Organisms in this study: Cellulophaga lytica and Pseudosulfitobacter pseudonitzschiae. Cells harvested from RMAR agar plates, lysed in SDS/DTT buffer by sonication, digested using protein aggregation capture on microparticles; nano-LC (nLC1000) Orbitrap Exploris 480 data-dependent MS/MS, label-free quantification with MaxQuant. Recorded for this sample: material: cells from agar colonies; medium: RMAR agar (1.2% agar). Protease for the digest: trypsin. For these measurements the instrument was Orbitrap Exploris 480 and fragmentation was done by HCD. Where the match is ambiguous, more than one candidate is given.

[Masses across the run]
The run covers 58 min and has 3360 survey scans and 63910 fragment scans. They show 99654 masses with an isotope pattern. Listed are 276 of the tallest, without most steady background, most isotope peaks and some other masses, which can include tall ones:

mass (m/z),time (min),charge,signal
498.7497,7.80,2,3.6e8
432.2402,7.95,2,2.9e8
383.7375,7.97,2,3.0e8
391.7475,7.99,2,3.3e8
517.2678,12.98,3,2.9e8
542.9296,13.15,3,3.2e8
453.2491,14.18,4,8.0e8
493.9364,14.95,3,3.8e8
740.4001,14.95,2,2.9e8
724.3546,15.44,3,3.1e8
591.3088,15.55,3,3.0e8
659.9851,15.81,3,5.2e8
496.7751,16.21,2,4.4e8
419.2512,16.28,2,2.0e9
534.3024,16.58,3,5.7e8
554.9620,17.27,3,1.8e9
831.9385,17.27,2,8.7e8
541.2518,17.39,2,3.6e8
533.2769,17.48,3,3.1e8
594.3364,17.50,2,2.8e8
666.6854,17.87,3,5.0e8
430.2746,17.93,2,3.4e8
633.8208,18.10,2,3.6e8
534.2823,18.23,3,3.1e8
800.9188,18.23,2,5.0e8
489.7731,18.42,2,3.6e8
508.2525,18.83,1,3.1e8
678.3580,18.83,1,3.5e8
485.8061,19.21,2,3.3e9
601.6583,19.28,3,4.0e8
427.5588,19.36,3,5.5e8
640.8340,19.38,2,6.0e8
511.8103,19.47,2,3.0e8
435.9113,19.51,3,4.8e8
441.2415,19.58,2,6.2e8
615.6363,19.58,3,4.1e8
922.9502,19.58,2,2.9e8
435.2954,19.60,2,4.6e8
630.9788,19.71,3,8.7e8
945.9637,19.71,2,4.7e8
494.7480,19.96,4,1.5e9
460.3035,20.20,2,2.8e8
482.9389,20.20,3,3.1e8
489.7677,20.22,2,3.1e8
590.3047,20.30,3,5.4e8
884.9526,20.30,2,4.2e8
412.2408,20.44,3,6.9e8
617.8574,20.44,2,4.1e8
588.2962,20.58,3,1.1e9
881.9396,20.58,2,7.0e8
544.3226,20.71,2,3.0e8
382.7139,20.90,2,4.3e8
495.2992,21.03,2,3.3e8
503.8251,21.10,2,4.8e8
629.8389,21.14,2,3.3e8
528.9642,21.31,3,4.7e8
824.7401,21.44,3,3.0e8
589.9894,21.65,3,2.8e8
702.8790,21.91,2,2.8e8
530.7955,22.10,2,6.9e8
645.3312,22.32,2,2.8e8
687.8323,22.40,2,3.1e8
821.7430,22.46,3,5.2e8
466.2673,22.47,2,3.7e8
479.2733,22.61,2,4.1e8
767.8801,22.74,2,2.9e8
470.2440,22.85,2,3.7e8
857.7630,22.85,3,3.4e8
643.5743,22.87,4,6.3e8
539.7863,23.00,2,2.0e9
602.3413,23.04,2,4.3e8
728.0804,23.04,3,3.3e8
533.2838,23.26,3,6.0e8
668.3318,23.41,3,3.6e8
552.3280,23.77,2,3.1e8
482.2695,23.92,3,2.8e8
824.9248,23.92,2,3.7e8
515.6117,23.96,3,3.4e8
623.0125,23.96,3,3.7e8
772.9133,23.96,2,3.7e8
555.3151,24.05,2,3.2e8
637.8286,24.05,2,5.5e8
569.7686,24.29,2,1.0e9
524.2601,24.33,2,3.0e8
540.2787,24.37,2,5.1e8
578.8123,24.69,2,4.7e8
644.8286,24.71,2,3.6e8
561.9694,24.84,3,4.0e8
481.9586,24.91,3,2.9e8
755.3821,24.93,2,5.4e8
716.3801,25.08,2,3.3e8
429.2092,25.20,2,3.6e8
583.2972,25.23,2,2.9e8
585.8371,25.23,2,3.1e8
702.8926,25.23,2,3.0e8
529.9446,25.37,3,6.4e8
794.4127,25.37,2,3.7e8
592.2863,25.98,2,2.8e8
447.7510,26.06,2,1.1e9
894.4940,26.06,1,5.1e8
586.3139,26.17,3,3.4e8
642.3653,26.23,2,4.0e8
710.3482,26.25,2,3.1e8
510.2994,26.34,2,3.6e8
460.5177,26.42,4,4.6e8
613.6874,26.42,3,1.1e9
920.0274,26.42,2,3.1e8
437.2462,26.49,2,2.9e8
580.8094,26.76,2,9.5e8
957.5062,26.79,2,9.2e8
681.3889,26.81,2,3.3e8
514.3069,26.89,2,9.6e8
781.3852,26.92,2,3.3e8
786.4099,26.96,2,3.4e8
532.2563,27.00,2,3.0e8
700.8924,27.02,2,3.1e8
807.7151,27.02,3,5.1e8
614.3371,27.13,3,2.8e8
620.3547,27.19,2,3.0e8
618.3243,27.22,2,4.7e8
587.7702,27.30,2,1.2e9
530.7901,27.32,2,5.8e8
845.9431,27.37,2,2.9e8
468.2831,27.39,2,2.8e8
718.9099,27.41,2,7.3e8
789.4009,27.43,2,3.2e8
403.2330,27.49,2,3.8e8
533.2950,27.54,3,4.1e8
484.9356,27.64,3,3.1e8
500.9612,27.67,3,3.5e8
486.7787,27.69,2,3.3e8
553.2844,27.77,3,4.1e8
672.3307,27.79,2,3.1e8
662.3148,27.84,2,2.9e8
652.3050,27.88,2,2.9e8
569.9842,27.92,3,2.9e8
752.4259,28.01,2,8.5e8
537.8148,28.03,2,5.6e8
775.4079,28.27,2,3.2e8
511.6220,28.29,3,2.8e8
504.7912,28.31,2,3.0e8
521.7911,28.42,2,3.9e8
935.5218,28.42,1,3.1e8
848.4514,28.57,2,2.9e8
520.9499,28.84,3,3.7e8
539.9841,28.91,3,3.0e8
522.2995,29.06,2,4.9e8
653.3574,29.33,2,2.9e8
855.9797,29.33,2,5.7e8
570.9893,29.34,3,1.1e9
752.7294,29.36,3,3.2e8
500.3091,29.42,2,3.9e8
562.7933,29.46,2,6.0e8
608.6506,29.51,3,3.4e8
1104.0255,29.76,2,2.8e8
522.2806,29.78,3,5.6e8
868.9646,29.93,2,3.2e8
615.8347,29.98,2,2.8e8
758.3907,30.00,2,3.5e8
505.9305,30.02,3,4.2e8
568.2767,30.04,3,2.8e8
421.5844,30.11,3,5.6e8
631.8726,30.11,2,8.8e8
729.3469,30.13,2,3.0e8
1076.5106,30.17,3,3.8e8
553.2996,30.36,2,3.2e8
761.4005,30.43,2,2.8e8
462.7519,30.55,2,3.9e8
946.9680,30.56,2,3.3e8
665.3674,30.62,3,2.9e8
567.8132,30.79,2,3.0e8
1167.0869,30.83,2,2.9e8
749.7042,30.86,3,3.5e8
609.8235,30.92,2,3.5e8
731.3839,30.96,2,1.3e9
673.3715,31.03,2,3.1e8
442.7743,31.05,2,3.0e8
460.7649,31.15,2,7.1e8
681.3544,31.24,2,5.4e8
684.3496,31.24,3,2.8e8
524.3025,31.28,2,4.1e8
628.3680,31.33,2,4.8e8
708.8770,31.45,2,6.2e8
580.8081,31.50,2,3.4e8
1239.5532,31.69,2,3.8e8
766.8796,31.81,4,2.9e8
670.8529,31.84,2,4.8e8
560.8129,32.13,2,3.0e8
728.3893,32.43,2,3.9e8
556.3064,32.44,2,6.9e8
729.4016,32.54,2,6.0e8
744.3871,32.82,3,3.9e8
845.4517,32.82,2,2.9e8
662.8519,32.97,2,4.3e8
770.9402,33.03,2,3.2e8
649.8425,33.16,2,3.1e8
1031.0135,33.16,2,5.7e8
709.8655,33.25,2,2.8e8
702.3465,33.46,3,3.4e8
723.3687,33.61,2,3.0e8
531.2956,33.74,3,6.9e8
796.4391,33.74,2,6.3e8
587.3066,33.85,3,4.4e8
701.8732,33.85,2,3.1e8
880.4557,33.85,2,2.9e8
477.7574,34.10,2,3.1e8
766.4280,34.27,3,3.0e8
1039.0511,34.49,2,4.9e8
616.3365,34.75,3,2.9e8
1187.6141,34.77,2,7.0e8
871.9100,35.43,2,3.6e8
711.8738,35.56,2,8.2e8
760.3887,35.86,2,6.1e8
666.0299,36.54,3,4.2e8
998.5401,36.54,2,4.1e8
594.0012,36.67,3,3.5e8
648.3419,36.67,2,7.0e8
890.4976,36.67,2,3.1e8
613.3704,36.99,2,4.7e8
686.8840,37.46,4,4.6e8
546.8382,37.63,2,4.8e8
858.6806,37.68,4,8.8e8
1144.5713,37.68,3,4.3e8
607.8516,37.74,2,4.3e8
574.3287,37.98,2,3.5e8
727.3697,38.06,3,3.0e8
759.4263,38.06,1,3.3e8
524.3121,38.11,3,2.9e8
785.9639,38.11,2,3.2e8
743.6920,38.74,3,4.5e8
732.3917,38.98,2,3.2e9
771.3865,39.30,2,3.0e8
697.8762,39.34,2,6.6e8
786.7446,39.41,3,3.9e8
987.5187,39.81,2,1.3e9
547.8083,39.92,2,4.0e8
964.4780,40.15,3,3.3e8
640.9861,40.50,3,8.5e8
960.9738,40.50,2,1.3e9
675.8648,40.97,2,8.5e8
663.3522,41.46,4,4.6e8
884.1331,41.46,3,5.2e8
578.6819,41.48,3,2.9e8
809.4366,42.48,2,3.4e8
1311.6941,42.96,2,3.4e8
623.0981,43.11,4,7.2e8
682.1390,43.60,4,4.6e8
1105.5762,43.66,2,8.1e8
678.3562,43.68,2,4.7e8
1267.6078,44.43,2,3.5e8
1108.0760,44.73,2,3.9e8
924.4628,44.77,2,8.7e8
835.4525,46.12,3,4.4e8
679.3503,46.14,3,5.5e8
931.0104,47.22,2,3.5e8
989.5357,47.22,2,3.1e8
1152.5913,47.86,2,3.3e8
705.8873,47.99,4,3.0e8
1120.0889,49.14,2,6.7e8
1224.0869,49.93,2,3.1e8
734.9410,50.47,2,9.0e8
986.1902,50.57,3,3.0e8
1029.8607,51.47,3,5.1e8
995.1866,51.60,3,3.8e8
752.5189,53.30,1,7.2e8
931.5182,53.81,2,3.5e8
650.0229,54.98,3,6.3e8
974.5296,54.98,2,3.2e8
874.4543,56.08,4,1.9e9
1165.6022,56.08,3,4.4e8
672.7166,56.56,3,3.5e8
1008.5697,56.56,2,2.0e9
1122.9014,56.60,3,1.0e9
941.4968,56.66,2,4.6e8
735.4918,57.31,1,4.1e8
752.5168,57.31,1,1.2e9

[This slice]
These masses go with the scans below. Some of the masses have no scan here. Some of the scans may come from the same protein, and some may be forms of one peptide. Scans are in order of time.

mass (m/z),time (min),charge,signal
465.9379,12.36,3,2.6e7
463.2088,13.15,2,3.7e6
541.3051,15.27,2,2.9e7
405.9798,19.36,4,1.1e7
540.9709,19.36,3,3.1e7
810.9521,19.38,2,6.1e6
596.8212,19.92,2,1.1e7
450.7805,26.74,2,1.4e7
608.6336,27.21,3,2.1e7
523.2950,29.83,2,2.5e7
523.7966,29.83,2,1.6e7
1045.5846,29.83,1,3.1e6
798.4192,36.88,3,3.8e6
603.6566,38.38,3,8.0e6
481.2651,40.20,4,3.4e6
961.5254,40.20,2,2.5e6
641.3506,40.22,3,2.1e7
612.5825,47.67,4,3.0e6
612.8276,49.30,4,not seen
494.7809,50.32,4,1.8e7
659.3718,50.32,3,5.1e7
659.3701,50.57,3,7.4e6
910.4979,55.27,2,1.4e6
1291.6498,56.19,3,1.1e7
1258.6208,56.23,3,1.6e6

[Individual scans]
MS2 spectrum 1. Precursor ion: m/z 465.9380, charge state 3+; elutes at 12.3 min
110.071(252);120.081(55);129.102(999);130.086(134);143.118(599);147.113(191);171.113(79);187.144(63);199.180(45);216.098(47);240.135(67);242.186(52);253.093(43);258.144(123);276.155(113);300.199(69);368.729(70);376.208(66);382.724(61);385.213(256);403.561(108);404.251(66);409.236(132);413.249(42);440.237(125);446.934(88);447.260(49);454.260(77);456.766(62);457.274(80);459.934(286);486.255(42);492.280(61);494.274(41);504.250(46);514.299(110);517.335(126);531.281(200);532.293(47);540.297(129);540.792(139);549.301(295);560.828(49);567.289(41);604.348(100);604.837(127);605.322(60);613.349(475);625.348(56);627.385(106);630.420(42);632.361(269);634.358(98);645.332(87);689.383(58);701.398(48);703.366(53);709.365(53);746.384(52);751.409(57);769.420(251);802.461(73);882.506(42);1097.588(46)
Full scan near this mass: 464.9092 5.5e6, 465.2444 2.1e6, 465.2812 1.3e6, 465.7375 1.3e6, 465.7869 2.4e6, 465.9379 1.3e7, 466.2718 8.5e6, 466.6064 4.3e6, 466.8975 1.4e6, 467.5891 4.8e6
Assigned peaks: 110.071 imm(H), 129.102 y1-H2O, 130.086 y1-NH3, 143.118 a2, 147.113 y1, 171.113 b2, 409.236 y11 3+, 459.934 precursor-H2O 3+, 492.280 y9 2+, 532.293 b10 2+, 604.348 y11-H2O 2+, 604.837 y11-NH3 2+, 613.349 y11 2+, 625.348 b12 2+, 882.506 y8
Best match: GLEITANHVKSVK
Conf.: favoured
Next best: none
Protein: Phenylacetic acid degradation-related protein (Celly_2684, F0RAD8), if the peptide is right

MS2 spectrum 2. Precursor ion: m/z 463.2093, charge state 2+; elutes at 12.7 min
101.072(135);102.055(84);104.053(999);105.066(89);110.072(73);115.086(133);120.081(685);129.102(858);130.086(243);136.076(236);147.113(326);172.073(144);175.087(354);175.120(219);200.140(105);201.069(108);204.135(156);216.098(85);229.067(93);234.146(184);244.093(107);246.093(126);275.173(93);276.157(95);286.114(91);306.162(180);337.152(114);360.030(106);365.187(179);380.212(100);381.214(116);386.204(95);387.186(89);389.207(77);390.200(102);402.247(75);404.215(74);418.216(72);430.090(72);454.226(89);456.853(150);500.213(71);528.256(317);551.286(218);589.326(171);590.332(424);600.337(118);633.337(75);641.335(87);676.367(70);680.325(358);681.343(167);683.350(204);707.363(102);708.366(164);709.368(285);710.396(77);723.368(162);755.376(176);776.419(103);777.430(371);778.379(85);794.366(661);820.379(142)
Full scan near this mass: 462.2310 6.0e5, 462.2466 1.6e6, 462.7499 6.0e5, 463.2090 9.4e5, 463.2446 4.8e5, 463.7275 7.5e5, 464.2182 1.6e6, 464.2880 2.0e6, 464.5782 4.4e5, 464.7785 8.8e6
Assigned peaks: 101.072 imm(Q), 102.055 imm(E), 104.053 imm(M), 120.081 imm(F), 129.102 y1-H2O, 130.086 y1-NH3, 147.113 y1, 229.067 b2-NH3, 246.093 b2, 276.157 y2, 386.204 y3-H2O, 387.186 y3-NH3, 404.215 y3, 551.286 y4, 680.325 y5, 794.366 y6
Best match: MNEFQEK
Conf.: secure
Next best: none
Protein: Phenylacetic acid degradation-related protein (Celly_2684, F0RAD8)

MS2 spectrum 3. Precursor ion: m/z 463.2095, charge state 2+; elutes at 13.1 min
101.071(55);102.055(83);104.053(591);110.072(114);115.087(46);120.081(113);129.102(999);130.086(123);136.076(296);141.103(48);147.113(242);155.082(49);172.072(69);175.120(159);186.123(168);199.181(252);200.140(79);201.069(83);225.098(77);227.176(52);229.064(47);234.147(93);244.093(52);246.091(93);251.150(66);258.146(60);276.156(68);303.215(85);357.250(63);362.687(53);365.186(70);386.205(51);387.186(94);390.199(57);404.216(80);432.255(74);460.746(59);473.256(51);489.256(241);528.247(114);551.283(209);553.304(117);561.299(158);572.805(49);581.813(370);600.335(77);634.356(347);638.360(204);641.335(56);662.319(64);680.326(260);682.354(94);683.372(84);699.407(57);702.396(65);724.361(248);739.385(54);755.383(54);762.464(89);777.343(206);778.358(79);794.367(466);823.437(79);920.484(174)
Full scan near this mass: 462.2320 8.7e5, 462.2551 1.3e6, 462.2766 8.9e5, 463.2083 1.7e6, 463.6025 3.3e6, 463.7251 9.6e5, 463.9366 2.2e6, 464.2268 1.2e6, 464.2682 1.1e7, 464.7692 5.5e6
The same precursor as scan 2 and at about the same time. Shared peaks include that scan's b2, y1, y2, y3, y4, y5 and y6.
Assigned peaks: 101.071 imm(Q), 102.055 imm(E), 104.053 imm(M), 120.081 imm(F), 129.102 y1-H2O, 130.086 y1-NH3, 147.113 y1, 229.064 b2-NH3, 246.091 b2, 258.146 y2-H2O, 276.156 y2, 386.205 y3-H2O, 387.186 y3-NH3, 404.216 y3, 551.283 y4, 662.319 y5-H2O, 680.326 y5, 777.343 y6-NH3, 794.367 y6
Best match: MNEFQEK
Conf.: secure
Next best: none
Protein: Phenylacetic acid degradation-related protein (Celly_2684, F0RAD8)
Further peaks fit a co-eluting peptide: LLGKGPVYEEKR, charge 3, m/z 463.60; its peaks: 175.120 y1, 227.176 b2, 303.215 y2, 432.255 y3, 561.299 y4, 724.361 y5, 823.437 y6, 920.484 y7

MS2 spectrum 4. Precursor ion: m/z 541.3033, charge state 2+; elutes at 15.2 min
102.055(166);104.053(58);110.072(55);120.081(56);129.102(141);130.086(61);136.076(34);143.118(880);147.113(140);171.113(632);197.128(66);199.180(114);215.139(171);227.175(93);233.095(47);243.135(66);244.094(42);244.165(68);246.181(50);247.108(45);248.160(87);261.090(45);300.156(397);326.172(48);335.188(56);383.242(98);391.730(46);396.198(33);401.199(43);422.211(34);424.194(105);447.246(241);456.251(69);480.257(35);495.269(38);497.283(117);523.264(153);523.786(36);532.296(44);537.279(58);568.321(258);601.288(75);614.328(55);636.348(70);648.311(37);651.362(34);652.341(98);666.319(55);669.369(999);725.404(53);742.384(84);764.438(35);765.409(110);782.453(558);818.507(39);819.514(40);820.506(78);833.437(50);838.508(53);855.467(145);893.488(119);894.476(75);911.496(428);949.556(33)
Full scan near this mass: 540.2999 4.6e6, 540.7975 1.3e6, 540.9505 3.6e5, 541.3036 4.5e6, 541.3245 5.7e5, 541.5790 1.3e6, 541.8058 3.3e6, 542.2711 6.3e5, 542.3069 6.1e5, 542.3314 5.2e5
Assigned peaks: 102.055 imm(E), 110.072 imm(H), 129.102 y1-H2O, 130.086 y1-NH3, 143.118 a2, 147.113 y1, 171.113 b2, 197.128 int. IT-H2O, 215.139 int. IT, 243.135 int. LE, 246.181 y2, 300.156 b3, 335.188 y6 2+, 383.242 y3, 391.730 y7 2+, 424.194 int. TANH, 447.246 y8-H2O 2+, 456.251 y8 2+, 480.257 y4-NH3, 497.283 y4, 532.296 precursor-H2O 2+, 568.321 y5, 651.362 y6-H2O, 652.341 y6-NH3, 669.369 y6, 764.438 y7-H2O, 782.453 y7, 893.488 y8-H2O, 894.476 y8-NH3, 911.496 y8
Best match: GLEITANHVK
Conf.: secure
Next best: none
Protein: Phenylacetic acid degradation-related protein (Celly_2684, F0RAD8)

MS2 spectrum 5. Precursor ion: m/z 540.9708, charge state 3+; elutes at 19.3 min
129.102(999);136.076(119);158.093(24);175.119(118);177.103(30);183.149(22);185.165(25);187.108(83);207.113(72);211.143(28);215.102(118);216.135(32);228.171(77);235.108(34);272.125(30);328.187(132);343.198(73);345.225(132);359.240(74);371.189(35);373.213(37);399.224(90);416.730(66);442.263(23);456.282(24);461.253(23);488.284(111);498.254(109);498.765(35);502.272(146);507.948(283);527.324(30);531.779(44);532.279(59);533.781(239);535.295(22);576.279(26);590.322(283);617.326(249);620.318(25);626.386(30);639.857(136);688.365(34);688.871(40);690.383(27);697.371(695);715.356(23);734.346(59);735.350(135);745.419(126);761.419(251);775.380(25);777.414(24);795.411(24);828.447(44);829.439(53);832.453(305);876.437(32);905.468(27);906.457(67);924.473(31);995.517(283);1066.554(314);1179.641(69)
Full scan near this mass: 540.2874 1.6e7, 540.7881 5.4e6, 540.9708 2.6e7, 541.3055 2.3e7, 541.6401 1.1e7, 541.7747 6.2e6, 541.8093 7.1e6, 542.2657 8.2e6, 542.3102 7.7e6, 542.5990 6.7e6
Assigned peaks: 136.076 imm(Y), 158.093 y1-NH3, 175.119 y1, 187.108 int. DV-CO, 207.113 int. AY-CO, 211.143 b2-NH3, 215.102 int. DV, 216.135 int. SK, 228.171 b2, 235.108 int. AY, 328.187 int. DVI, 343.198 b3, 359.240 y3, 373.213 y6 2+, 399.224 int. DVIA, 416.730 y7 2+, 442.263 b4, 456.282 int. KDVI, 488.284 y4, 507.948 y13 3+, 533.781 y9 2+, 535.295 precursor-NH3 3+, 590.322 y10 2+, 617.326 y5, 626.386 b6, 639.857 y11 2+, 688.365 y12-H2O 2+, 688.871 y12-H2O 2+ 13C, 697.371 y12 2+, 745.419 y6, 761.419 y13 2+, 832.453 y7, 995.517 y8, 1066.554 y9, 1179.641 y10
Best match: VKDVIAYSKEEALR
Conf.: secure
Next best: none
Protein: ATPase AAA-2 domain protein (Celly_2413, F0RHG4)

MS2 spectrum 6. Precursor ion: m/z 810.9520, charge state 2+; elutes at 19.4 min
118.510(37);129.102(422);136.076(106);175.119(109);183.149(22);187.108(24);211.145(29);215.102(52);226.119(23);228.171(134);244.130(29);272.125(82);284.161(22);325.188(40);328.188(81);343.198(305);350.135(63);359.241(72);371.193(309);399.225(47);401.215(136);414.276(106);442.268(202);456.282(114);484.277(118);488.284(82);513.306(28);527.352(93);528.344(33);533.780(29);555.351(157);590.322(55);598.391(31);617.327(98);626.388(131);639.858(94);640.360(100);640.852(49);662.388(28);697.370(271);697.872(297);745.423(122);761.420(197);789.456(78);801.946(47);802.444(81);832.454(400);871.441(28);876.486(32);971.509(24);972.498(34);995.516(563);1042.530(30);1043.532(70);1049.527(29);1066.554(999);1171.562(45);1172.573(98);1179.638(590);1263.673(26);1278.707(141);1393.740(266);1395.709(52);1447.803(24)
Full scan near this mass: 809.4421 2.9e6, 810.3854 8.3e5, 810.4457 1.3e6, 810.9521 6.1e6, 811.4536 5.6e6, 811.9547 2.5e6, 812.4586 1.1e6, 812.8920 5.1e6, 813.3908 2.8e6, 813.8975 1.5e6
The same neutral mass as scan 5, at another charge and at about the same time. Shared peaks include that scan's y8, y9, y9 2+, y10, y10 2+, y11 2+, y12 2+ and y13 2+.
Assigned peaks: 136.076 imm(Y), 175.119 y1, 187.108 int. DV-CO, 211.145 b2-NH3, 215.102 int. DV, 228.171 b2, 244.130 int. KD, 325.188 b3-H2O, 328.188 int. DVI, 343.198 b3, 359.241 y3, 399.225 int. DVIA, 442.268 b4, 456.282 int. KDVI, 488.284 y4, 533.780 y9 2+, 555.351 b5, 590.322 y10 2+, 598.391 a6, 617.327 y5, 626.388 b6, 639.858 y11 2+, 640.360 y11 2+ 13C, 697.370 y12 2+, 697.872 y12 2+ 13C, 745.423 y6, 761.420 y13 2+, 789.456 b7, 801.946 precursor-H2O 2+, 802.444 precursor-NH3 2+, 832.454 y7, 876.486 b8, 995.516 y8, 1049.527 y9-NH3, 1066.554 y9, 1179.638 y10, 1278.707 y11, 1393.740 y12
Best match: VKDVIAYSKEEALR
Conf.: secure
Next best: none
Protein: ATPase AAA-2 domain protein (Celly_2413, F0RHG4)

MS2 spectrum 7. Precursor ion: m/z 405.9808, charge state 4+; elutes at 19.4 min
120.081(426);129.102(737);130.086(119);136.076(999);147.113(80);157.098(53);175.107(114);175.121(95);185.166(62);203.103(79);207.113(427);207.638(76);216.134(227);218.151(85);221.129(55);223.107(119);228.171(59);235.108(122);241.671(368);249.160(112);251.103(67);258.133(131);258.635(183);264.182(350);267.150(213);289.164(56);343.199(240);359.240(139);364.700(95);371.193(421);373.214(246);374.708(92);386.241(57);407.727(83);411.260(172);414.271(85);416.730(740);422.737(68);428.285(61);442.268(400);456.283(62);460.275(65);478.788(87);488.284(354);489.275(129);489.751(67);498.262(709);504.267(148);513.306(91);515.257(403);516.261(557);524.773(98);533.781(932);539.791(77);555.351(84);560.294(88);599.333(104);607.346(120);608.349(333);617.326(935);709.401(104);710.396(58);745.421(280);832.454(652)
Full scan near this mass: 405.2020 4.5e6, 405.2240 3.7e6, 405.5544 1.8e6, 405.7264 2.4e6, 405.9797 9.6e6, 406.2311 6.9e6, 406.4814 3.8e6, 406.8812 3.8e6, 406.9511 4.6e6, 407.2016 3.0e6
Same neutral mass as scan 5, at another charge and at about the same time. Shared peaks include scan 5's y3, y4, y5, y6, y6 2+, y7, y7 2+ and y9 2+.
Assigned peaks: 136.076 imm(Y), 175.121 y1, 207.113 int. AY-CO, 216.134 int. SK, 223.107 int. YS-CO, 228.171 b2, 235.108 int. AY, 251.103 int. YS, 343.199 b3, 359.240 y3, 364.700 y6-NH3 2+, 373.214 y6 2+, 407.727 y7-H2O 2+, 414.271 a4, 416.730 y7 2+, 442.268 b4, 456.283 int. KDVI, 488.284 y4, 489.751 y8-NH3 2+, 498.262 y8 2+, 524.773 y9-H2O 2+, 533.781 y9 2+, 555.351 b5, 617.326 y5, 745.421 y6, 832.454 y7
Best match: VKDVIAYSKEEALR
Conf.: secure
Next best: none
Protein: ATPase AAA-2 domain protein (Celly_2413, F0RHG4)

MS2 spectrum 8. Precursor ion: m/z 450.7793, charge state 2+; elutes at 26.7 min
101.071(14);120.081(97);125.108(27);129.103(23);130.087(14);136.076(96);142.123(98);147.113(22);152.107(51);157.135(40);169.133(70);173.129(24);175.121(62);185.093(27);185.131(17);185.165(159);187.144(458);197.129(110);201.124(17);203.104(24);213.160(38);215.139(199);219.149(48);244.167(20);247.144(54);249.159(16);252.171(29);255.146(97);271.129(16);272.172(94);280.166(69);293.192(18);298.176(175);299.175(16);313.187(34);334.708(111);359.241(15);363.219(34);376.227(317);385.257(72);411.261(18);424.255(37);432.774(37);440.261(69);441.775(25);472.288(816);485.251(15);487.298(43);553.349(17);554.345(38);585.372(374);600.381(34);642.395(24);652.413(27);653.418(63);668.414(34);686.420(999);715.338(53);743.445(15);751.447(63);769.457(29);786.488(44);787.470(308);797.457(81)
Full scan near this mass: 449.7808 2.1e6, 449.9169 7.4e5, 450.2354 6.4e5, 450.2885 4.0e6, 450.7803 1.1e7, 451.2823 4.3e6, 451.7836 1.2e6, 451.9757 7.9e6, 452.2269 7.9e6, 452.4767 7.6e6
Assigned peaks: 173.129 int. IS-CO, 175.121 y1, 185.093 int. TT-H2O, 187.144 a2, 197.129 b2-H2O, 201.124 int. IS, 203.104 int. TT, 215.139 b2, 255.146 y2-NH3, 272.172 y2, 293.192 y5 2+, 298.176 b3-H2O, 334.708 y6-H2O 2+, 385.257 y3, 411.261 b4-H2O, 441.775 precursor-H2O 2+, 472.288 y4, 585.372 y5, 668.414 y6-H2O, 686.420 y6, 769.457 y7-H2O, 787.470 y7
Best match: LTTISLPR
Conf.: secure
Next best: none
Protein: Phenylacetic acid degradation-related protein (Celly_2684, F0RAD8)

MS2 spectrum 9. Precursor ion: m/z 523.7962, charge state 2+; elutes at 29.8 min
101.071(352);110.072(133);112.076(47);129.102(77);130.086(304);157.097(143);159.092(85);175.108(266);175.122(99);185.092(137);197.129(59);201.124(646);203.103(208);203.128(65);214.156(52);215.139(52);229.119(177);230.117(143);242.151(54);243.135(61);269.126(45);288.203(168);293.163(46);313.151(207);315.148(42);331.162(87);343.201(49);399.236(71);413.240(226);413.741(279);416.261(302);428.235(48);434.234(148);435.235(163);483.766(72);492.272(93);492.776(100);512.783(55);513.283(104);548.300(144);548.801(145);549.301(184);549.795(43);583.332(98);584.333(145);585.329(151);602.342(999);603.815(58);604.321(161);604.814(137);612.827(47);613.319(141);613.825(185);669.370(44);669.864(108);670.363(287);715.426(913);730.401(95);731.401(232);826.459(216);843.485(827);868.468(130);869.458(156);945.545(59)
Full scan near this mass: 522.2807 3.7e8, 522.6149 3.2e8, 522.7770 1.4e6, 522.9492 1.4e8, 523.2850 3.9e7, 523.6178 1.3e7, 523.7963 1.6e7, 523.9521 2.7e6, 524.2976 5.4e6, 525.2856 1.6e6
Assigned peaks: 101.071 imm(Q), 159.092 imm(W), 175.108 a2, 185.092 b2-H2O, 203.103 b2, 214.156 int. QL-CO, 242.151 int. QL, 288.203 y2, 293.163 y4-NH3 2+, 313.151 b3-H2O, 315.148 int. WQ, 331.162 b3, 399.236 y3-NH3, 416.261 y3, 584.333 y4-H2O, 602.342 y4, 715.426 y5, 826.459 y6-NH3, 843.485 y6
Best match: TTQLWQIR as its M+1 isotope
Conf.: secure
Next best: none
Protein: Phenylacetic acid degradation-related protein (Celly_2684, F0RAD8)

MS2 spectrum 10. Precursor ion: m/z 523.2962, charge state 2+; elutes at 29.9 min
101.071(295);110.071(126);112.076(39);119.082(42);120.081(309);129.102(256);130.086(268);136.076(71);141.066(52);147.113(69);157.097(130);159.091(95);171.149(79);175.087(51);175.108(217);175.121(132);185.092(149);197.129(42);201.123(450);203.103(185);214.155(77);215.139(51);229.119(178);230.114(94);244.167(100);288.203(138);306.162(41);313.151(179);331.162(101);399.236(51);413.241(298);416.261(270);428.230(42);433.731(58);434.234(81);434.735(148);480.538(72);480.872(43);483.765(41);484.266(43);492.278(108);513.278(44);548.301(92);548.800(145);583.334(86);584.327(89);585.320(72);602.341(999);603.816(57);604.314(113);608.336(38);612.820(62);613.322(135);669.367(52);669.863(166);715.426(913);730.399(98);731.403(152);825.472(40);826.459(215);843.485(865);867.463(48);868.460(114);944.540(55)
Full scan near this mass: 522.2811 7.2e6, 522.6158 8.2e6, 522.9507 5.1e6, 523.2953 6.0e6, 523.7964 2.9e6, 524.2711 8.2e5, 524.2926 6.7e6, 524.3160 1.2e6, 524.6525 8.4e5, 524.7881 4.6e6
Assigned peaks: 101.071 imm(Q), 159.091 imm(W), 175.108 a2, 175.121 y1, 185.092 b2-H2O, 203.103 b2, 230.114 int. TQ, 288.203 y2, 313.151 b3-H2O, 331.162 b3, 399.236 y3-NH3, 416.261 y3, 428.230 int. QLW, 584.327 y4-H2O, 585.320 y4-NH3, 602.341 y4, 715.426 y5, 826.459 y6-NH3, 843.485 y6, 944.540 y7
Best match: TTQLWQIR
Conf.: secure
Next best: none
Protein: Phenylacetic acid degradation-related protein (Celly_2684, F0RAD8)

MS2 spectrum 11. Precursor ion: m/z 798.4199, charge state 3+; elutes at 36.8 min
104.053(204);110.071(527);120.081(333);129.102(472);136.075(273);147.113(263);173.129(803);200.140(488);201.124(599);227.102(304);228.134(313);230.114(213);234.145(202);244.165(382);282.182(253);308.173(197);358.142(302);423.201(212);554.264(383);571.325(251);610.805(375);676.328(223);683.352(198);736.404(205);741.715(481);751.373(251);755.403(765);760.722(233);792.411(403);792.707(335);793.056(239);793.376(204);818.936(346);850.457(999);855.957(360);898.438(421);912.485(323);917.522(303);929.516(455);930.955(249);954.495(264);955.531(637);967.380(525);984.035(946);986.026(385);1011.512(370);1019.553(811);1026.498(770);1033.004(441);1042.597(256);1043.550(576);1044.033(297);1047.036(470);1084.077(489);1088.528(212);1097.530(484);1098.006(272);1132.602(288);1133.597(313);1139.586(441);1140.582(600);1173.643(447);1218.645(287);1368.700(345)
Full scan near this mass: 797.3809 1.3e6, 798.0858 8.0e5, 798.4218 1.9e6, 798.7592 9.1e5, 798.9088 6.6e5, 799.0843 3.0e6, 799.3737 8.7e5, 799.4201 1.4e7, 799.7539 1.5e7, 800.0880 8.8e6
Assigned peaks: 104.053 imm(M), 110.071 imm(H), 120.081 imm(F), 129.102 y1-H2O, 147.113 y1, 308.173 b3, 423.201 b4, 554.264 b10 2+, 610.805 b11 2+, 676.328 b12 2+, 683.352 b6, 741.715 y20 3+, 760.722 y21 3+, 792.411 precursor-H2O 3+, 818.936 y15-NH3 2+, 855.957 y16 2+, 912.485 y17 2+, 929.516 y9, 986.026 y18 2+, 1042.597 y10, 1043.550 y19 2+, 1140.582 y21 2+, 1173.643 y11
Best match: LGHDFIGTEHLMLGLLRDGNGK
Conf.: probable
Next best: none
Protein: ATPase AAA-2 domain protein (Celly_2413, F0RHG4)

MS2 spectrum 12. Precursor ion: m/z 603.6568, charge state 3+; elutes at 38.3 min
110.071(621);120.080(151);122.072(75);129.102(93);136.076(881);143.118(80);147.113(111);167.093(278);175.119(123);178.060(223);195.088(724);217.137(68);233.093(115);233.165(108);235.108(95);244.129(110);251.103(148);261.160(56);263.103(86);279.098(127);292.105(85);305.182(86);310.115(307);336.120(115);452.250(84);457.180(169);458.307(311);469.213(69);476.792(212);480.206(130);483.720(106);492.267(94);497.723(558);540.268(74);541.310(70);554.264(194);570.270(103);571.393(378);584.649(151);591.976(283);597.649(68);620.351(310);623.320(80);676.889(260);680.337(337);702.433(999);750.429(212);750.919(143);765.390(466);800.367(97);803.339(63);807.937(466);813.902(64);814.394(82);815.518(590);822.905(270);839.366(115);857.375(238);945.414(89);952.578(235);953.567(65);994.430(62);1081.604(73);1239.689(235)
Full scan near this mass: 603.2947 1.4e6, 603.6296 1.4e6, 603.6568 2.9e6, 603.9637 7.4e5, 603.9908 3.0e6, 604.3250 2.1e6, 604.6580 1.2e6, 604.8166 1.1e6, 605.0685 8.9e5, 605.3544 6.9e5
Assigned peaks: 110.071 imm(H), 120.080 imm(F), 167.093 a2, 175.119 y1, 195.088 b2, 233.165 int. FI-CO, 235.108 int. DF-CO, 261.160 int. FI, 263.103 int. DF, 292.105 b3-H2O, 310.115 b3, 457.180 b4, 458.307 y4, 476.792 y8 2+, 497.723 b9 2+, 541.310 y9 2+, 554.264 b10 2+, 570.270 b5, 571.393 y5, 584.649 y15 3+, 597.649 precursor-H2O 3+, 620.351 y11 2+, 676.889 y12 2+, 702.433 y6, 750.429 y13 2+, 807.937 y14 2+, 815.518 y7, 839.366 b8-H2O, 857.375 b8, 952.578 y8, 994.430 b9, 1239.689 y11
Best match: GHDFIGTEHLMLGLLR
Conf.: secure
Next best: none
Protein: ATPase AAA-2 domain protein (Celly_2413, F0RHG4)

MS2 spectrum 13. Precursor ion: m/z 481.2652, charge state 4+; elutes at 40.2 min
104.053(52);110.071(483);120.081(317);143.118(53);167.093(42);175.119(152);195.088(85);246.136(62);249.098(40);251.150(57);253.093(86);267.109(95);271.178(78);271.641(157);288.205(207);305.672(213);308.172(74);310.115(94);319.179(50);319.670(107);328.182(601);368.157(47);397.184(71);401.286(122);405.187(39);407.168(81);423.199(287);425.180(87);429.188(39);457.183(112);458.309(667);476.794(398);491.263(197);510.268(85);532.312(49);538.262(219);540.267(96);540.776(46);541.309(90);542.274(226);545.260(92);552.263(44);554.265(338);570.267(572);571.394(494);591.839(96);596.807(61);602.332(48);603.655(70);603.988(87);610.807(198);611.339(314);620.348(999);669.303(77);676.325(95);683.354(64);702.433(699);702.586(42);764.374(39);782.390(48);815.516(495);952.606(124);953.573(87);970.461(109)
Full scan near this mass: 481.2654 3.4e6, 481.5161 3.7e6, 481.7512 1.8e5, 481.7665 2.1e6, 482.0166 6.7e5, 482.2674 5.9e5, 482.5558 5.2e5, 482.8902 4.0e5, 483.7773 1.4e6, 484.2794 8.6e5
Against scan 12, this peptide measures about 113.08 Da heavier. Shared peaks include that scan's y1, y4, y5, y6, y7, y8 2+, y9 2+ and y11 2+. Shifted by that mass: scan 12's b2 to 308.172 (b3 here), b3 to 423.199 (b4 here), b4 to 570.267 (b5 here), b5 to 683.354 (b6 here), b8 to 970.461 (b9 here).
Assigned peaks: 104.053 imm(M), 110.071 imm(H), 120.081 imm(F), 143.118 a2, 167.093 int. GH-CO, 175.119 y1, 195.088 int. GH, 249.098 int. EH-H2O, 251.150 int. HL, 253.093 int. HD, 267.109 int. EH, 271.178 y2-NH3, 288.205 y2, 308.172 b3, 310.115 int. GHD, 368.157 int. TEH, 401.286 y3, 405.187 b4-H2O, 423.199 b4, 425.180 int. GTEH, 457.183 int. GHDF, 458.309 y4, 476.794 y8 2+, 532.312 y9-H2O 2+, 541.309 y9 2+, 542.274 a5, 545.260 b10-H2O 2+, 554.265 b10 2+, 570.267 b5, 571.394 y5, 591.839 y10 2+, 603.655 y16 3+, 603.988 y16 3+ 13C, 610.807 b11 2+, 611.339 y11-H2O 2+, 620.348 y11 2+, 676.325 b12 2+, 683.354 b6, 702.433 y6, 815.516 y7, 970.461 b9
Best match: LGHDFIGTEHLMLGLLR
Conf.: secure
Next best: none
Protein: ATPase AAA-2 domain protein (Celly_2413, F0RHG4)

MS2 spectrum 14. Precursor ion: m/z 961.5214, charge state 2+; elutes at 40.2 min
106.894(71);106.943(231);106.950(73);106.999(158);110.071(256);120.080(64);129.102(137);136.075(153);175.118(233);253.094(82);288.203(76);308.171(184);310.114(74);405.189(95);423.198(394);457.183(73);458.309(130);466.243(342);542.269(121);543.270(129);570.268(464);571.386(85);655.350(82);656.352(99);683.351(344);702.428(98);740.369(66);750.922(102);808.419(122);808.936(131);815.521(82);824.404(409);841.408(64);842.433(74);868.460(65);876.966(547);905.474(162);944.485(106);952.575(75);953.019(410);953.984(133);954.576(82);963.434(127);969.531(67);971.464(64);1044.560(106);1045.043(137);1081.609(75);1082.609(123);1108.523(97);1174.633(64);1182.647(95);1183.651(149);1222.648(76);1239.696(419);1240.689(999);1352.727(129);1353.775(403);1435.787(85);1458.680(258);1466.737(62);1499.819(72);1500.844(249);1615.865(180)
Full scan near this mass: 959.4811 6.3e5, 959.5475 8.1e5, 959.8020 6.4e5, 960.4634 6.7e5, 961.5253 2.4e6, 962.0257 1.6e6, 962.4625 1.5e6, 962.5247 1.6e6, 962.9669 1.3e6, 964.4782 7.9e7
The same neutral mass as scan 13, in a different charge state and at about the same time. Recurring here: that scan's b5, b6, y1, y2, y4, y5, y6 and y7.
Assigned peaks: 110.071 imm(H), 120.080 imm(F), 175.118 y1, 288.203 y2, 308.171 b3, 310.114 int. GHD, 405.189 b4-H2O, 423.198 b4, 457.183 int. GHDF, 458.309 y4, 542.269 a5, 570.268 b5, 571.386 y5, 655.350 a6, 683.351 b6, 702.428 y6, 740.369 b7, 815.521 y7, 841.408 b8, 952.575 y8, 953.019 precursor-NH3 2+, 1081.609 y9, 1182.647 y10, 1222.648 y11-NH3, 1239.696 y11, 1499.819 y13
Best match: LGHDFIGTEHLMLGLLR
Conf.: secure
Next best: none
Protein: ATPase AAA-2 domain protein (Celly_2413, F0RHG4)

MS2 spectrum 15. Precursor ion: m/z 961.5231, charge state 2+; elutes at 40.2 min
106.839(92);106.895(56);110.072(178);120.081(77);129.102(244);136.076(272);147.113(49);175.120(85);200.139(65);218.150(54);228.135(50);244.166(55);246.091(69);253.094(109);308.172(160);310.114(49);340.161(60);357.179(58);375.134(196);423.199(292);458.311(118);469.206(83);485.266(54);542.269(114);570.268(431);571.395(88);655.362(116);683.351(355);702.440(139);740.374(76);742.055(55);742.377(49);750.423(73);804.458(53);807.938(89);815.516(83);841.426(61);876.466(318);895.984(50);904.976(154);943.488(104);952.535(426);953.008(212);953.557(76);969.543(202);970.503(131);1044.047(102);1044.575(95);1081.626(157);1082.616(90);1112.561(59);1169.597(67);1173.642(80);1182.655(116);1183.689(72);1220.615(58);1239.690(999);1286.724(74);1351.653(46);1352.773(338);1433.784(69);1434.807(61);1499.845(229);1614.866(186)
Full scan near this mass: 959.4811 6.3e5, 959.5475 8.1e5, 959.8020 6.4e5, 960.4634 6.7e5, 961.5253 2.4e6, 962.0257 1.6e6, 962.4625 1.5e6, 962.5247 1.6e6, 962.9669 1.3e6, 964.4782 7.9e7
The same neutral mass as scan 13, in a different charge state and at about the same time. The peaks in common include that scan's b4, b5, b6, y1, y4, y5, y6 and y7.
Assigned peaks: 110.072 imm(H), 120.081 imm(F), 175.120 y1, 253.094 int. HD, 308.172 b3, 310.114 int. GHD, 423.199 b4, 458.311 y4, 542.269 a5, 570.268 b5, 571.395 y5, 655.362 a6, 683.351 b6, 702.440 y6, 740.374 b7, 750.423 y13 2+, 807.938 y14 2+, 815.516 y7, 841.426 b8, 876.466 y15 2+, 895.984 y16-H2O 2+, 904.976 y16 2+, 953.008 precursor-NH3 2+, 1081.626 y9, 1182.655 y10, 1220.615 b11, 1239.690 y11, 1351.653 b12, 1352.773 y12, 1499.845 y13, 1614.866 y14
Best match: LGHDFIGTEHLMLGLLR
Conf.: secure
Next best: none
Protein: ATPase AAA-2 domain protein (Celly_2413, F0RHG4)

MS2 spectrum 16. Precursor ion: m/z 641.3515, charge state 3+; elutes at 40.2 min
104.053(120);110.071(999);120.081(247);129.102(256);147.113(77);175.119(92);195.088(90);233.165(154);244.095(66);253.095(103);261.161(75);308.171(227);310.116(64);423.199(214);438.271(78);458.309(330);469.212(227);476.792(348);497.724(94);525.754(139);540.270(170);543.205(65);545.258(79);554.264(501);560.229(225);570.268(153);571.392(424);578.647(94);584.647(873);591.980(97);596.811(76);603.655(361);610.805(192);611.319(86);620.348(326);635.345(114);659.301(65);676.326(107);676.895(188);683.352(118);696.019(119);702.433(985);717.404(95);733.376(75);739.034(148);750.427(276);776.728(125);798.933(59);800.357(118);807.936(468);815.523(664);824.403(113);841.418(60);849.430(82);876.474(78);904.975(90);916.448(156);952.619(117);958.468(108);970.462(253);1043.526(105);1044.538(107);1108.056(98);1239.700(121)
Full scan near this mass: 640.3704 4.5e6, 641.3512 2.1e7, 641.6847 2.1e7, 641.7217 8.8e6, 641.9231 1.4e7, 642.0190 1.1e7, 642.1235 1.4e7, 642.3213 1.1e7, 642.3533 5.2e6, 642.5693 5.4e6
Same neutral mass as scan 13, at another charge and at about the same time. Recurring here: scan 13's y1, y4, y5, y6, y7, y8 2+, y11 2+ and y16 3+.
Assigned peaks: 104.053 imm(M), 110.071 imm(H), 120.081 imm(F), 175.119 y1, 195.088 int. GH, 233.165 int. FI-CO, 253.095 int. HD, 261.161 int. FI, 308.171 b3, 310.116 int. GHD, 423.199 b4, 458.309 y4, 476.792 y8 2+, 545.258 b10-H2O 2+, 554.264 b10 2+, 570.268 b5, 571.392 y5, 584.647 y15 3+, 603.655 y16 3+, 610.805 b11 2+, 620.348 y11 2+, 635.345 precursor-H2O 3+, 676.326 b12 2+, 676.895 y12 2+, 683.352 b6, 702.433 y6, 750.427 y13 2+, 798.933 y14-H2O 2+, 807.936 y14 2+, 815.523 y7, 841.418 b8, 876.474 y15 2+, 904.975 y16 2+, 970.462 b9, 1239.700 y11
Best match: LGHDFIGTEHLMLGLLR
Conf.: secure
Next best: none
Protein: ATPase AAA-2 domain protein (Celly_2413, F0RHG4)

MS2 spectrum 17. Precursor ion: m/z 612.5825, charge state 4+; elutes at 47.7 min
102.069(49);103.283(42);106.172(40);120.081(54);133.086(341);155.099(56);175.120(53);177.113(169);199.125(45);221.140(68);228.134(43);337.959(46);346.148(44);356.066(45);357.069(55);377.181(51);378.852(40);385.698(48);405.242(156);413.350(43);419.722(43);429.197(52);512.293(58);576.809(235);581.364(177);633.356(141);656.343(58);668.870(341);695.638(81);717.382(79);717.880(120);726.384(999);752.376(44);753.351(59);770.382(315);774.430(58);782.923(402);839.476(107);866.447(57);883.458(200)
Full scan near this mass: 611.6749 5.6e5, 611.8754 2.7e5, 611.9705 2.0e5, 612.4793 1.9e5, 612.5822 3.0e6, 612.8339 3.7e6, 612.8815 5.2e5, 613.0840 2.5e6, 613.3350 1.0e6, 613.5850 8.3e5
Assigned peaks: 175.120 y1, 228.134 int. IN, 377.181 b8-NH3 2+, 385.698 b8 2+, 405.242 y6 2+, 429.197 int. DALE, 512.293 y8 2+, 576.809 y9 2+, 581.364 y4, 633.356 y10 2+, 656.343 b7, 668.870 y11 2+, 717.382 y12-H2O 2+, 717.880 y12-NH3 2+, 726.384 y12 2+, 752.376 b8-H2O, 753.351 b8-NH3, 770.382 b8, 782.923 y13 2+, 839.476 y14 2+, 866.447 b9-NH3, 883.458 b9
Best match: DGNGKAINILDALEVDLDHLRR
Conf.: secure
Next best: none
Protein: ATPase AAA-2 domain protein (Celly_2413, F0RHG4)

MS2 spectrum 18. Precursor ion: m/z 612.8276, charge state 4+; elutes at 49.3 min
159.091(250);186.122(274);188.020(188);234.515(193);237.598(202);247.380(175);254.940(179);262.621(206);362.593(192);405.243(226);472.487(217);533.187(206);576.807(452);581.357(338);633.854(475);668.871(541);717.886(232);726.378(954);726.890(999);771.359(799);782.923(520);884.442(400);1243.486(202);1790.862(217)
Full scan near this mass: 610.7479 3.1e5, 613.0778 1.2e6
Relative to scan 17, this peptide measures about 0.98 Da heavier. Shared peaks include scan 17's y4, y6 2+, y9 2+, y11 2+, y12 2+ and y13 2+. Moved by the same mass: that scan's b8 to 771.359, b9 to 884.442.
Assigned peaks: 186.122 int. GK, 405.243 y6 2+, 576.807 y9 2+, 581.357 y4, 668.871 y11 2+, 726.378 y12 2+, 771.359 b8, 782.923 y13 2+, 884.442 b9
Best match: DGN(deam)GKAINILDALEVDLDHLRR
Conf.: favoured
Next best: DGNGKAIN(deam)ILDALEVDLDHLRR - outside chance
Protein: ATPase AAA-2 domain protein (Celly_2413, F0RHG4)

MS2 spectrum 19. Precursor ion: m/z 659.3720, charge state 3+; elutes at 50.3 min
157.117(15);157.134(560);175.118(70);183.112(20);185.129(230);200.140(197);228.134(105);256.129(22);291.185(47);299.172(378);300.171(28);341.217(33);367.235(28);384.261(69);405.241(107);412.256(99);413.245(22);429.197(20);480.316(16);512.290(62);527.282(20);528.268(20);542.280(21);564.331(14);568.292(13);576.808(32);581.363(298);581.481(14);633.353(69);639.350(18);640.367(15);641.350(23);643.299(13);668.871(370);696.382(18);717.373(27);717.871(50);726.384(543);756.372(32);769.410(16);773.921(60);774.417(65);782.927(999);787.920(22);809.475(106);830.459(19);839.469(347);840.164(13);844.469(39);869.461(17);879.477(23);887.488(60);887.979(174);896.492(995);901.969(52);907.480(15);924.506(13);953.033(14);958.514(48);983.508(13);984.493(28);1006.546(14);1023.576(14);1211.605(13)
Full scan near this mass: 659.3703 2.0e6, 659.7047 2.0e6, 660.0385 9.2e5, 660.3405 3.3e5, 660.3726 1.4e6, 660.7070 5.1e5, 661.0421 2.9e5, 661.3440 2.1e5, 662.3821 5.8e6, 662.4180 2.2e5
Relative to scan 17, the neutral mass is about 471.21 Da lighter. The peaks in common include that scan's y6 2+, y8 2+, y9 2+, y10 2+, y11 2+, y12 2+, y13 2+ and y14 2+. Moved by the same mass: that scan's b8 to 299.172 (b3 here), b9 to 412.256 (b4 here).
Assigned peaks: 157.134 a2, 175.118 y1, 185.129 b2, 200.140 int. IN-CO, 228.134 int. IN, 291.185 y4 2+, 299.172 b3, 341.217 int. INI, 384.261 a4, 405.241 y6 2+, 412.256 b4, 429.197 int. DALE, 512.290 y8 2+, 568.292 y9-NH3 2+, 576.808 y9 2+, 581.363 y4, 633.353 y10 2+, 640.367 b6, 668.871 y11 2+, 717.373 y12-H2O 2+, 717.871 y12-NH3 2+, 726.384 y12 2+, 773.921 y13-H2O 2+, 774.417 y13-NH3 2+, 782.927 y13 2+, 809.475 y6, 830.459 y14-H2O 2+, 839.469 y14 2+, 887.488 y15-H2O 2+, 887.979 y15-NH3 2+, 896.492 y15 2+, 907.480 y7-NH3, 924.506 y7, 953.033 y16 2+, 1006.546 y8-NH3, 1023.576 y8
Best match: AINILDALEVDLDHLRR
Conf.: secure
Next best: none
Protein: ATPase AAA-2 domain protein (Celly_2413, F0RHG4)

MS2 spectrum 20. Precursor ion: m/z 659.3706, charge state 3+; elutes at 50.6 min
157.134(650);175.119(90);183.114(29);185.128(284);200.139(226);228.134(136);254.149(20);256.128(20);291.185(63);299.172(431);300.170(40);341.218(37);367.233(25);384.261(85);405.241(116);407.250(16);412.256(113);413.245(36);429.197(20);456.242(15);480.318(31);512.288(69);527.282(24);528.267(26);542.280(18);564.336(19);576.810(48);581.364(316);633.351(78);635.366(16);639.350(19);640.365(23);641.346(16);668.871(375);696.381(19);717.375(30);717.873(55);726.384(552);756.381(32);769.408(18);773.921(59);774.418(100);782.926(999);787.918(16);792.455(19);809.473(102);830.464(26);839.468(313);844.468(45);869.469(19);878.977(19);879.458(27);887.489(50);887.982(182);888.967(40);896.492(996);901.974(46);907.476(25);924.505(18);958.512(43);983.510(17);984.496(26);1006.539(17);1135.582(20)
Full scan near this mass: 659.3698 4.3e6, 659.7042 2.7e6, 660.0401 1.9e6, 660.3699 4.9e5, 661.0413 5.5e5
Same precursor as scan 19 and at about the same time. The peaks in common include that scan's y8 2+, y9 2+, y10 2+, y11 2+, y12 2+, y13 2+, y14 2+ and y15 2+.
Assigned peaks: 157.134 a2, 175.119 y1, 185.128 b2, 200.139 int. IN-CO, 228.134 int. IN, 291.185 y4 2+, 299.172 b3, 341.218 int. INI, 384.261 a4, 405.241 y6 2+, 407.250 int. HLR, 412.256 b4, 429.197 int. DALE, 456.242 int. NILD, 512.288 y8 2+, 564.336 y4-NH3, 576.810 y9 2+, 581.364 y4, 633.351 y10 2+, 640.365 b6, 668.871 y11 2+, 717.375 y12-H2O 2+, 717.873 y12-NH3 2+, 726.384 y12 2+, 773.921 y13-H2O 2+, 774.418 y13-NH3 2+, 782.926 y13 2+, 792.455 y6-NH3, 809.473 y6, 830.464 y14-H2O 2+, 839.468 y14 2+, 887.489 y15-H2O 2+, 887.982 y15-NH3 2+, 896.492 y15 2+, 907.476 y7-NH3, 924.505 y7, 1006.539 y8-NH3, 1135.582 y9-NH3
Best match: AINILDALEVDLDHLRR
Conf.: secure
Next best: none
Protein: ATPase AAA-2 domain protein (Celly_2413, F0RHG4)

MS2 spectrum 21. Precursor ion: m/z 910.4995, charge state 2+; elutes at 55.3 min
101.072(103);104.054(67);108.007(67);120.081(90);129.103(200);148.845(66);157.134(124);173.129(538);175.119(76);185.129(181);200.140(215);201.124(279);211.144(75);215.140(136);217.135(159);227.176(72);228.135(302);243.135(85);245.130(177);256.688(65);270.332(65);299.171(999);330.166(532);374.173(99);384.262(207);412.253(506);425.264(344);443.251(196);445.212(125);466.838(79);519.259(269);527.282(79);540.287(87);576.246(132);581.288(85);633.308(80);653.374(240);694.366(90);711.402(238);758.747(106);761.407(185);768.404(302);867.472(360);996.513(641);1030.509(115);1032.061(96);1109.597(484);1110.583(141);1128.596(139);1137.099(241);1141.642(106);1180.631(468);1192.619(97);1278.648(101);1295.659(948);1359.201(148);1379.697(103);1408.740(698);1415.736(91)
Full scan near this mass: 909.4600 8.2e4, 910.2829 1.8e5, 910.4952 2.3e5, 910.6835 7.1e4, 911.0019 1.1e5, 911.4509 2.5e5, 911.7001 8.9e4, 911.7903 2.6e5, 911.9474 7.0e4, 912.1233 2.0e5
Compared with scan 20, the neutral mass is about 156.11 Da lighter. Shared peaks include that scan's b2, b3, b4 and y1. Shifted by that mass, divided by the ion's charge: that scan's y4 to 425.264 (y3 here), y6 to 653.374 (y5 here), y7 to 768.404 (y6 here), y14 2+ to 761.407 (y13 2+ here).
Assigned peaks: 157.134 a2, 175.119 y1, 185.129 b2, 200.140 int. IN-CO, 215.140 int. LE-CO, 227.176 int. IL, 228.135 int. IN, 243.135 int. LE, 299.171 b3, 384.262 a4, 412.253 b4, 425.264 y3, 540.287 y4, 653.374 y5, 694.366 b7-NH3, 711.402 b7, 761.407 y13 2+, 768.404 y6, 867.472 y7, 996.513 y8, 1109.597 y9, 1180.631 y10, 1278.648 y11-NH3, 1295.659 y11, 1408.740 y12
Best match: AINILDALEVDLDHLR
Conf.: secure
Next best: none
Protein: ATPase AAA-2 domain protein (Celly_2413, F0RHG4)

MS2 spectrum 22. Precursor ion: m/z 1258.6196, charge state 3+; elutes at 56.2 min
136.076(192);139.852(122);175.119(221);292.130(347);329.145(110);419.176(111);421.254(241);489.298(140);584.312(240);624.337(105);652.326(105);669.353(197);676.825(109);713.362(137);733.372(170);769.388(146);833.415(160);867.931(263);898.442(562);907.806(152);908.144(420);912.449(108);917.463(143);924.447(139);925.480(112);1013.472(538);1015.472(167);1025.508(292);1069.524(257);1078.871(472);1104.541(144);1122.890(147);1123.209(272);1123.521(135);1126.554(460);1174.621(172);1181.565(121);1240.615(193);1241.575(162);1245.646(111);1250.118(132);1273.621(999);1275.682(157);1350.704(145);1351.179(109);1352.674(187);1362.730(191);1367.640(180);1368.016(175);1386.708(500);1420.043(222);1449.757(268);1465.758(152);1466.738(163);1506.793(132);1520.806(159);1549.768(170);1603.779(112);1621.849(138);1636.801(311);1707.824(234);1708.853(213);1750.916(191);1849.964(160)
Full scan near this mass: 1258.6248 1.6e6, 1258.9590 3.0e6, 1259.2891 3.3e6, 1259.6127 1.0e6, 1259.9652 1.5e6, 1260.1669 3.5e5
Assigned peaks: 136.076 imm(Y), 175.119 y1, 292.130 b2, 421.254 y3, 584.312 y4, 676.825 b14 2+, 713.362 y5, 733.372 b15 2+, 769.388 b7-H2O, 833.415 b17 2+, 867.931 b18-H2O 2+, 898.442 y7, 917.463 b19-H2O 2+, 924.447 b8, 1013.472 y8, 1025.508 b22-NH3 2+, 1069.524 b23 2+, 1104.541 b24-NH3 2+, 1126.554 y9, 1273.621 y10, 1352.674 b14, 1386.708 y11, 1465.758 b15, 1549.768 y12, 1636.801 y13, 1707.824 y14
Best match: YQPDGILHGGATAALAESVGSAASYIFLDGQEYFVR
Conf.: probable
Next best: none
Protein: Phenylacetic acid degradation-related protein (Celly_2684, F0RAD8)

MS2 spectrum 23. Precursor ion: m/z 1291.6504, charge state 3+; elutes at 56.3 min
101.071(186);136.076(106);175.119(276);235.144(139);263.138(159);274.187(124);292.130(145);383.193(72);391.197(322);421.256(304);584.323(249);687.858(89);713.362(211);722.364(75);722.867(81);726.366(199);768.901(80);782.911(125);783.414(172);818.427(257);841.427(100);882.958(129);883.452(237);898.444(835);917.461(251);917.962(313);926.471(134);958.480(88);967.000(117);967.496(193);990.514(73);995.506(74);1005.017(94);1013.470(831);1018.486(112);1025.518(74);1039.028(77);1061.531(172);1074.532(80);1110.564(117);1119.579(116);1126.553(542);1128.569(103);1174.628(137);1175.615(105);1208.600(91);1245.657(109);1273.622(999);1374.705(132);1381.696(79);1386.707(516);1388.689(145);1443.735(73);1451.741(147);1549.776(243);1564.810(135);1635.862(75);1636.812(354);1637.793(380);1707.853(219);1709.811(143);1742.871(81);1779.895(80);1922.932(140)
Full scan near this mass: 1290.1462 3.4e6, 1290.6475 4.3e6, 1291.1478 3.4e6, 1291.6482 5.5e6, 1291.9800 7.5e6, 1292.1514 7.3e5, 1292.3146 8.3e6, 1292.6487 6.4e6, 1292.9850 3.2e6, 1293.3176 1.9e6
Compared with scan 22, this peptide measures about 99.09 Da heavier. Recurring here: scan 22's y7, y8, y9, y10, y11, y12, y13 and y14. Shifted by that mass, divided by the ion's charge: scan 22's b14 to 1451.741 (b15 here), b14 2+ to 726.366 (b15 2+ here), b15 2+ to 782.911 (b16 2+ here), b17 2+ to 882.958 (b18 2+ here).
Assigned peaks: 101.071 imm(Q), 136.076 imm(Y), 175.119 y1, 235.144 a2, 263.138 b2, 274.187 y2, 292.130 int. YQ, 383.193 int. PDGI, 391.197 b3, 421.256 y3, 584.323 y4, 713.362 y5, 726.366 b15 2+, 782.911 b16 2+, 783.414 b16 2+ 13C, 818.427 b17 2+, 841.427 y6, 882.958 b18 2+, 883.452 b18 2+ 13C, 898.444 y7, 917.461 b19-H2O 2+, 917.962 b19-NH3 2+, 926.471 b19 2+, 967.000 b20-H2O 2+, 967.496 b20-NH3 2+, 995.506 b21-H2O 2+, 1013.470 y8, 1039.028 b22-H2O 2+, 1074.532 b23-H2O 2+, 1110.564 b24-NH3 2+, 1119.579 b11-H2O, 1126.553 y9, 1208.600 b12, 1273.622 y10, 1386.707 y11, 1388.689 y27-NH3 2+, 1451.741 b15, 1549.776 y12, 1564.810 b16, 1635.862 b17, 1636.812 y13, 1707.853 y14, 1922.932 y17
Best match: VYQPDGILHGGATAALAESVGSAASYIFLDGQEYFVR
Conf.: secure
Next best: none
Protein: Phenylacetic acid degradation-related protein (Celly_2684, F0RAD8)

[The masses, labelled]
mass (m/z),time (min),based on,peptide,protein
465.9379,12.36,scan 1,GLEITANHVKSVK (uncertain),"Phenylacetic acid degradation-related protein (F0RAD8), if the peptide is right"
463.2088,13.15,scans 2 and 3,MNEFQEK,Phenylacetic acid degradation-related protein (F0RAD8)
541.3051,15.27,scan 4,GLEITANHVK,Phenylacetic acid degradation-related protein (F0RAD8)
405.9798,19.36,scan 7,VKDVIAYSKEEALR,ATPase AAA-2 domain protein (F0RHG4)
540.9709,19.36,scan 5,VKDVIAYSKEEALR,ATPase AAA-2 domain protein (F0RHG4)
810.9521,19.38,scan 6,VKDVIAYSKEEALR,ATPase AAA-2 domain protein (F0RHG4)
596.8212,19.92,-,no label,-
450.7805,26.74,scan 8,LTTISLPR,Phenylacetic acid degradation-related protein (F0RAD8)
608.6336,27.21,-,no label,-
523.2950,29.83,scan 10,TTQLWQIR,Phenylacetic acid degradation-related protein (F0RAD8)
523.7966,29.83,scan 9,TTQLWQIR as its M+1 isotope,Phenylacetic acid degradation-related protein (F0RAD8)
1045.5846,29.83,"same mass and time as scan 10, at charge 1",TTQLWQIR,Phenylacetic acid degradation-related protein (F0RAD8)
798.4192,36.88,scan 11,LGHDFIGTEHLMLGLLRDGNGK,ATPase AAA-2 domain protein (F0RHG4)
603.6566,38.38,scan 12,GHDFIGTEHLMLGLLR,ATPase AAA-2 domain protein (F0RHG4)
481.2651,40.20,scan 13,LGHDFIGTEHLMLGLLR,ATPase AAA-2 domain protein (F0RHG4)
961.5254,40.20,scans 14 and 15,LGHDFIGTEHLMLGLLR,ATPase AAA-2 domain protein (F0RHG4)
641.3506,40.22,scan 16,LGHDFIGTEHLMLGLLR,ATPase AAA-2 domain protein (F0RHG4)
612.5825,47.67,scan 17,DGNGKAINILDALEVDLDHLRR,ATPase AAA-2 domain protein (F0RHG4)
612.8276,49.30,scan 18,DGN(deam)GKAINILDALEVDLDHLRR (uncertain),ATPase AAA-2 domain protein (F0RHG4)
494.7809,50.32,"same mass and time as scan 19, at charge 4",AINILDALEVDLDHLRR,ATPase AAA-2 domain protein (F0RHG4)
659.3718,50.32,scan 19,AINILDALEVDLDHLRR,ATPase AAA-2 domain protein (F0RHG4)
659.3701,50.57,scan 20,AINILDALEVDLDHLRR,ATPase AAA-2 domain protein (F0RHG4)
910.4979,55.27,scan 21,AINILDALEVDLDHLR,ATPase AAA-2 domain protein (F0RHG4)
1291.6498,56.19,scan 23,VYQPDGILHGGATAALAESVGSAASYIFLDGQEYFVR,Phenylacetic acid degradation-related protein (F0RAD8)
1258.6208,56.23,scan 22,YQPDGILHGGATAALAESVGSAASYIFLDGQEYFVR,Phenylacetic acid degradation-related protein (F0RAD8)

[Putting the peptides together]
- Scans 2, 3, 4, 8, 9, 10, 22 and 23: 6 peptides of Phenylacetic acid degradation-related protein (Celly_2684, F0RAD8). These scans cover residues 1-7, 46-92, 111-118 and 132-139 of its 141 residues. Scan 1 may belong here too.
- Scans 5, 6, 7, 11, 12, 13, 14, 15, 16, 17, 18, 19, 20 and 21: 7 peptides of ATPase AAA-2 domain protein (Celly_2413, F0RHG4). These scans cover residues 9-61 of its 850 residues.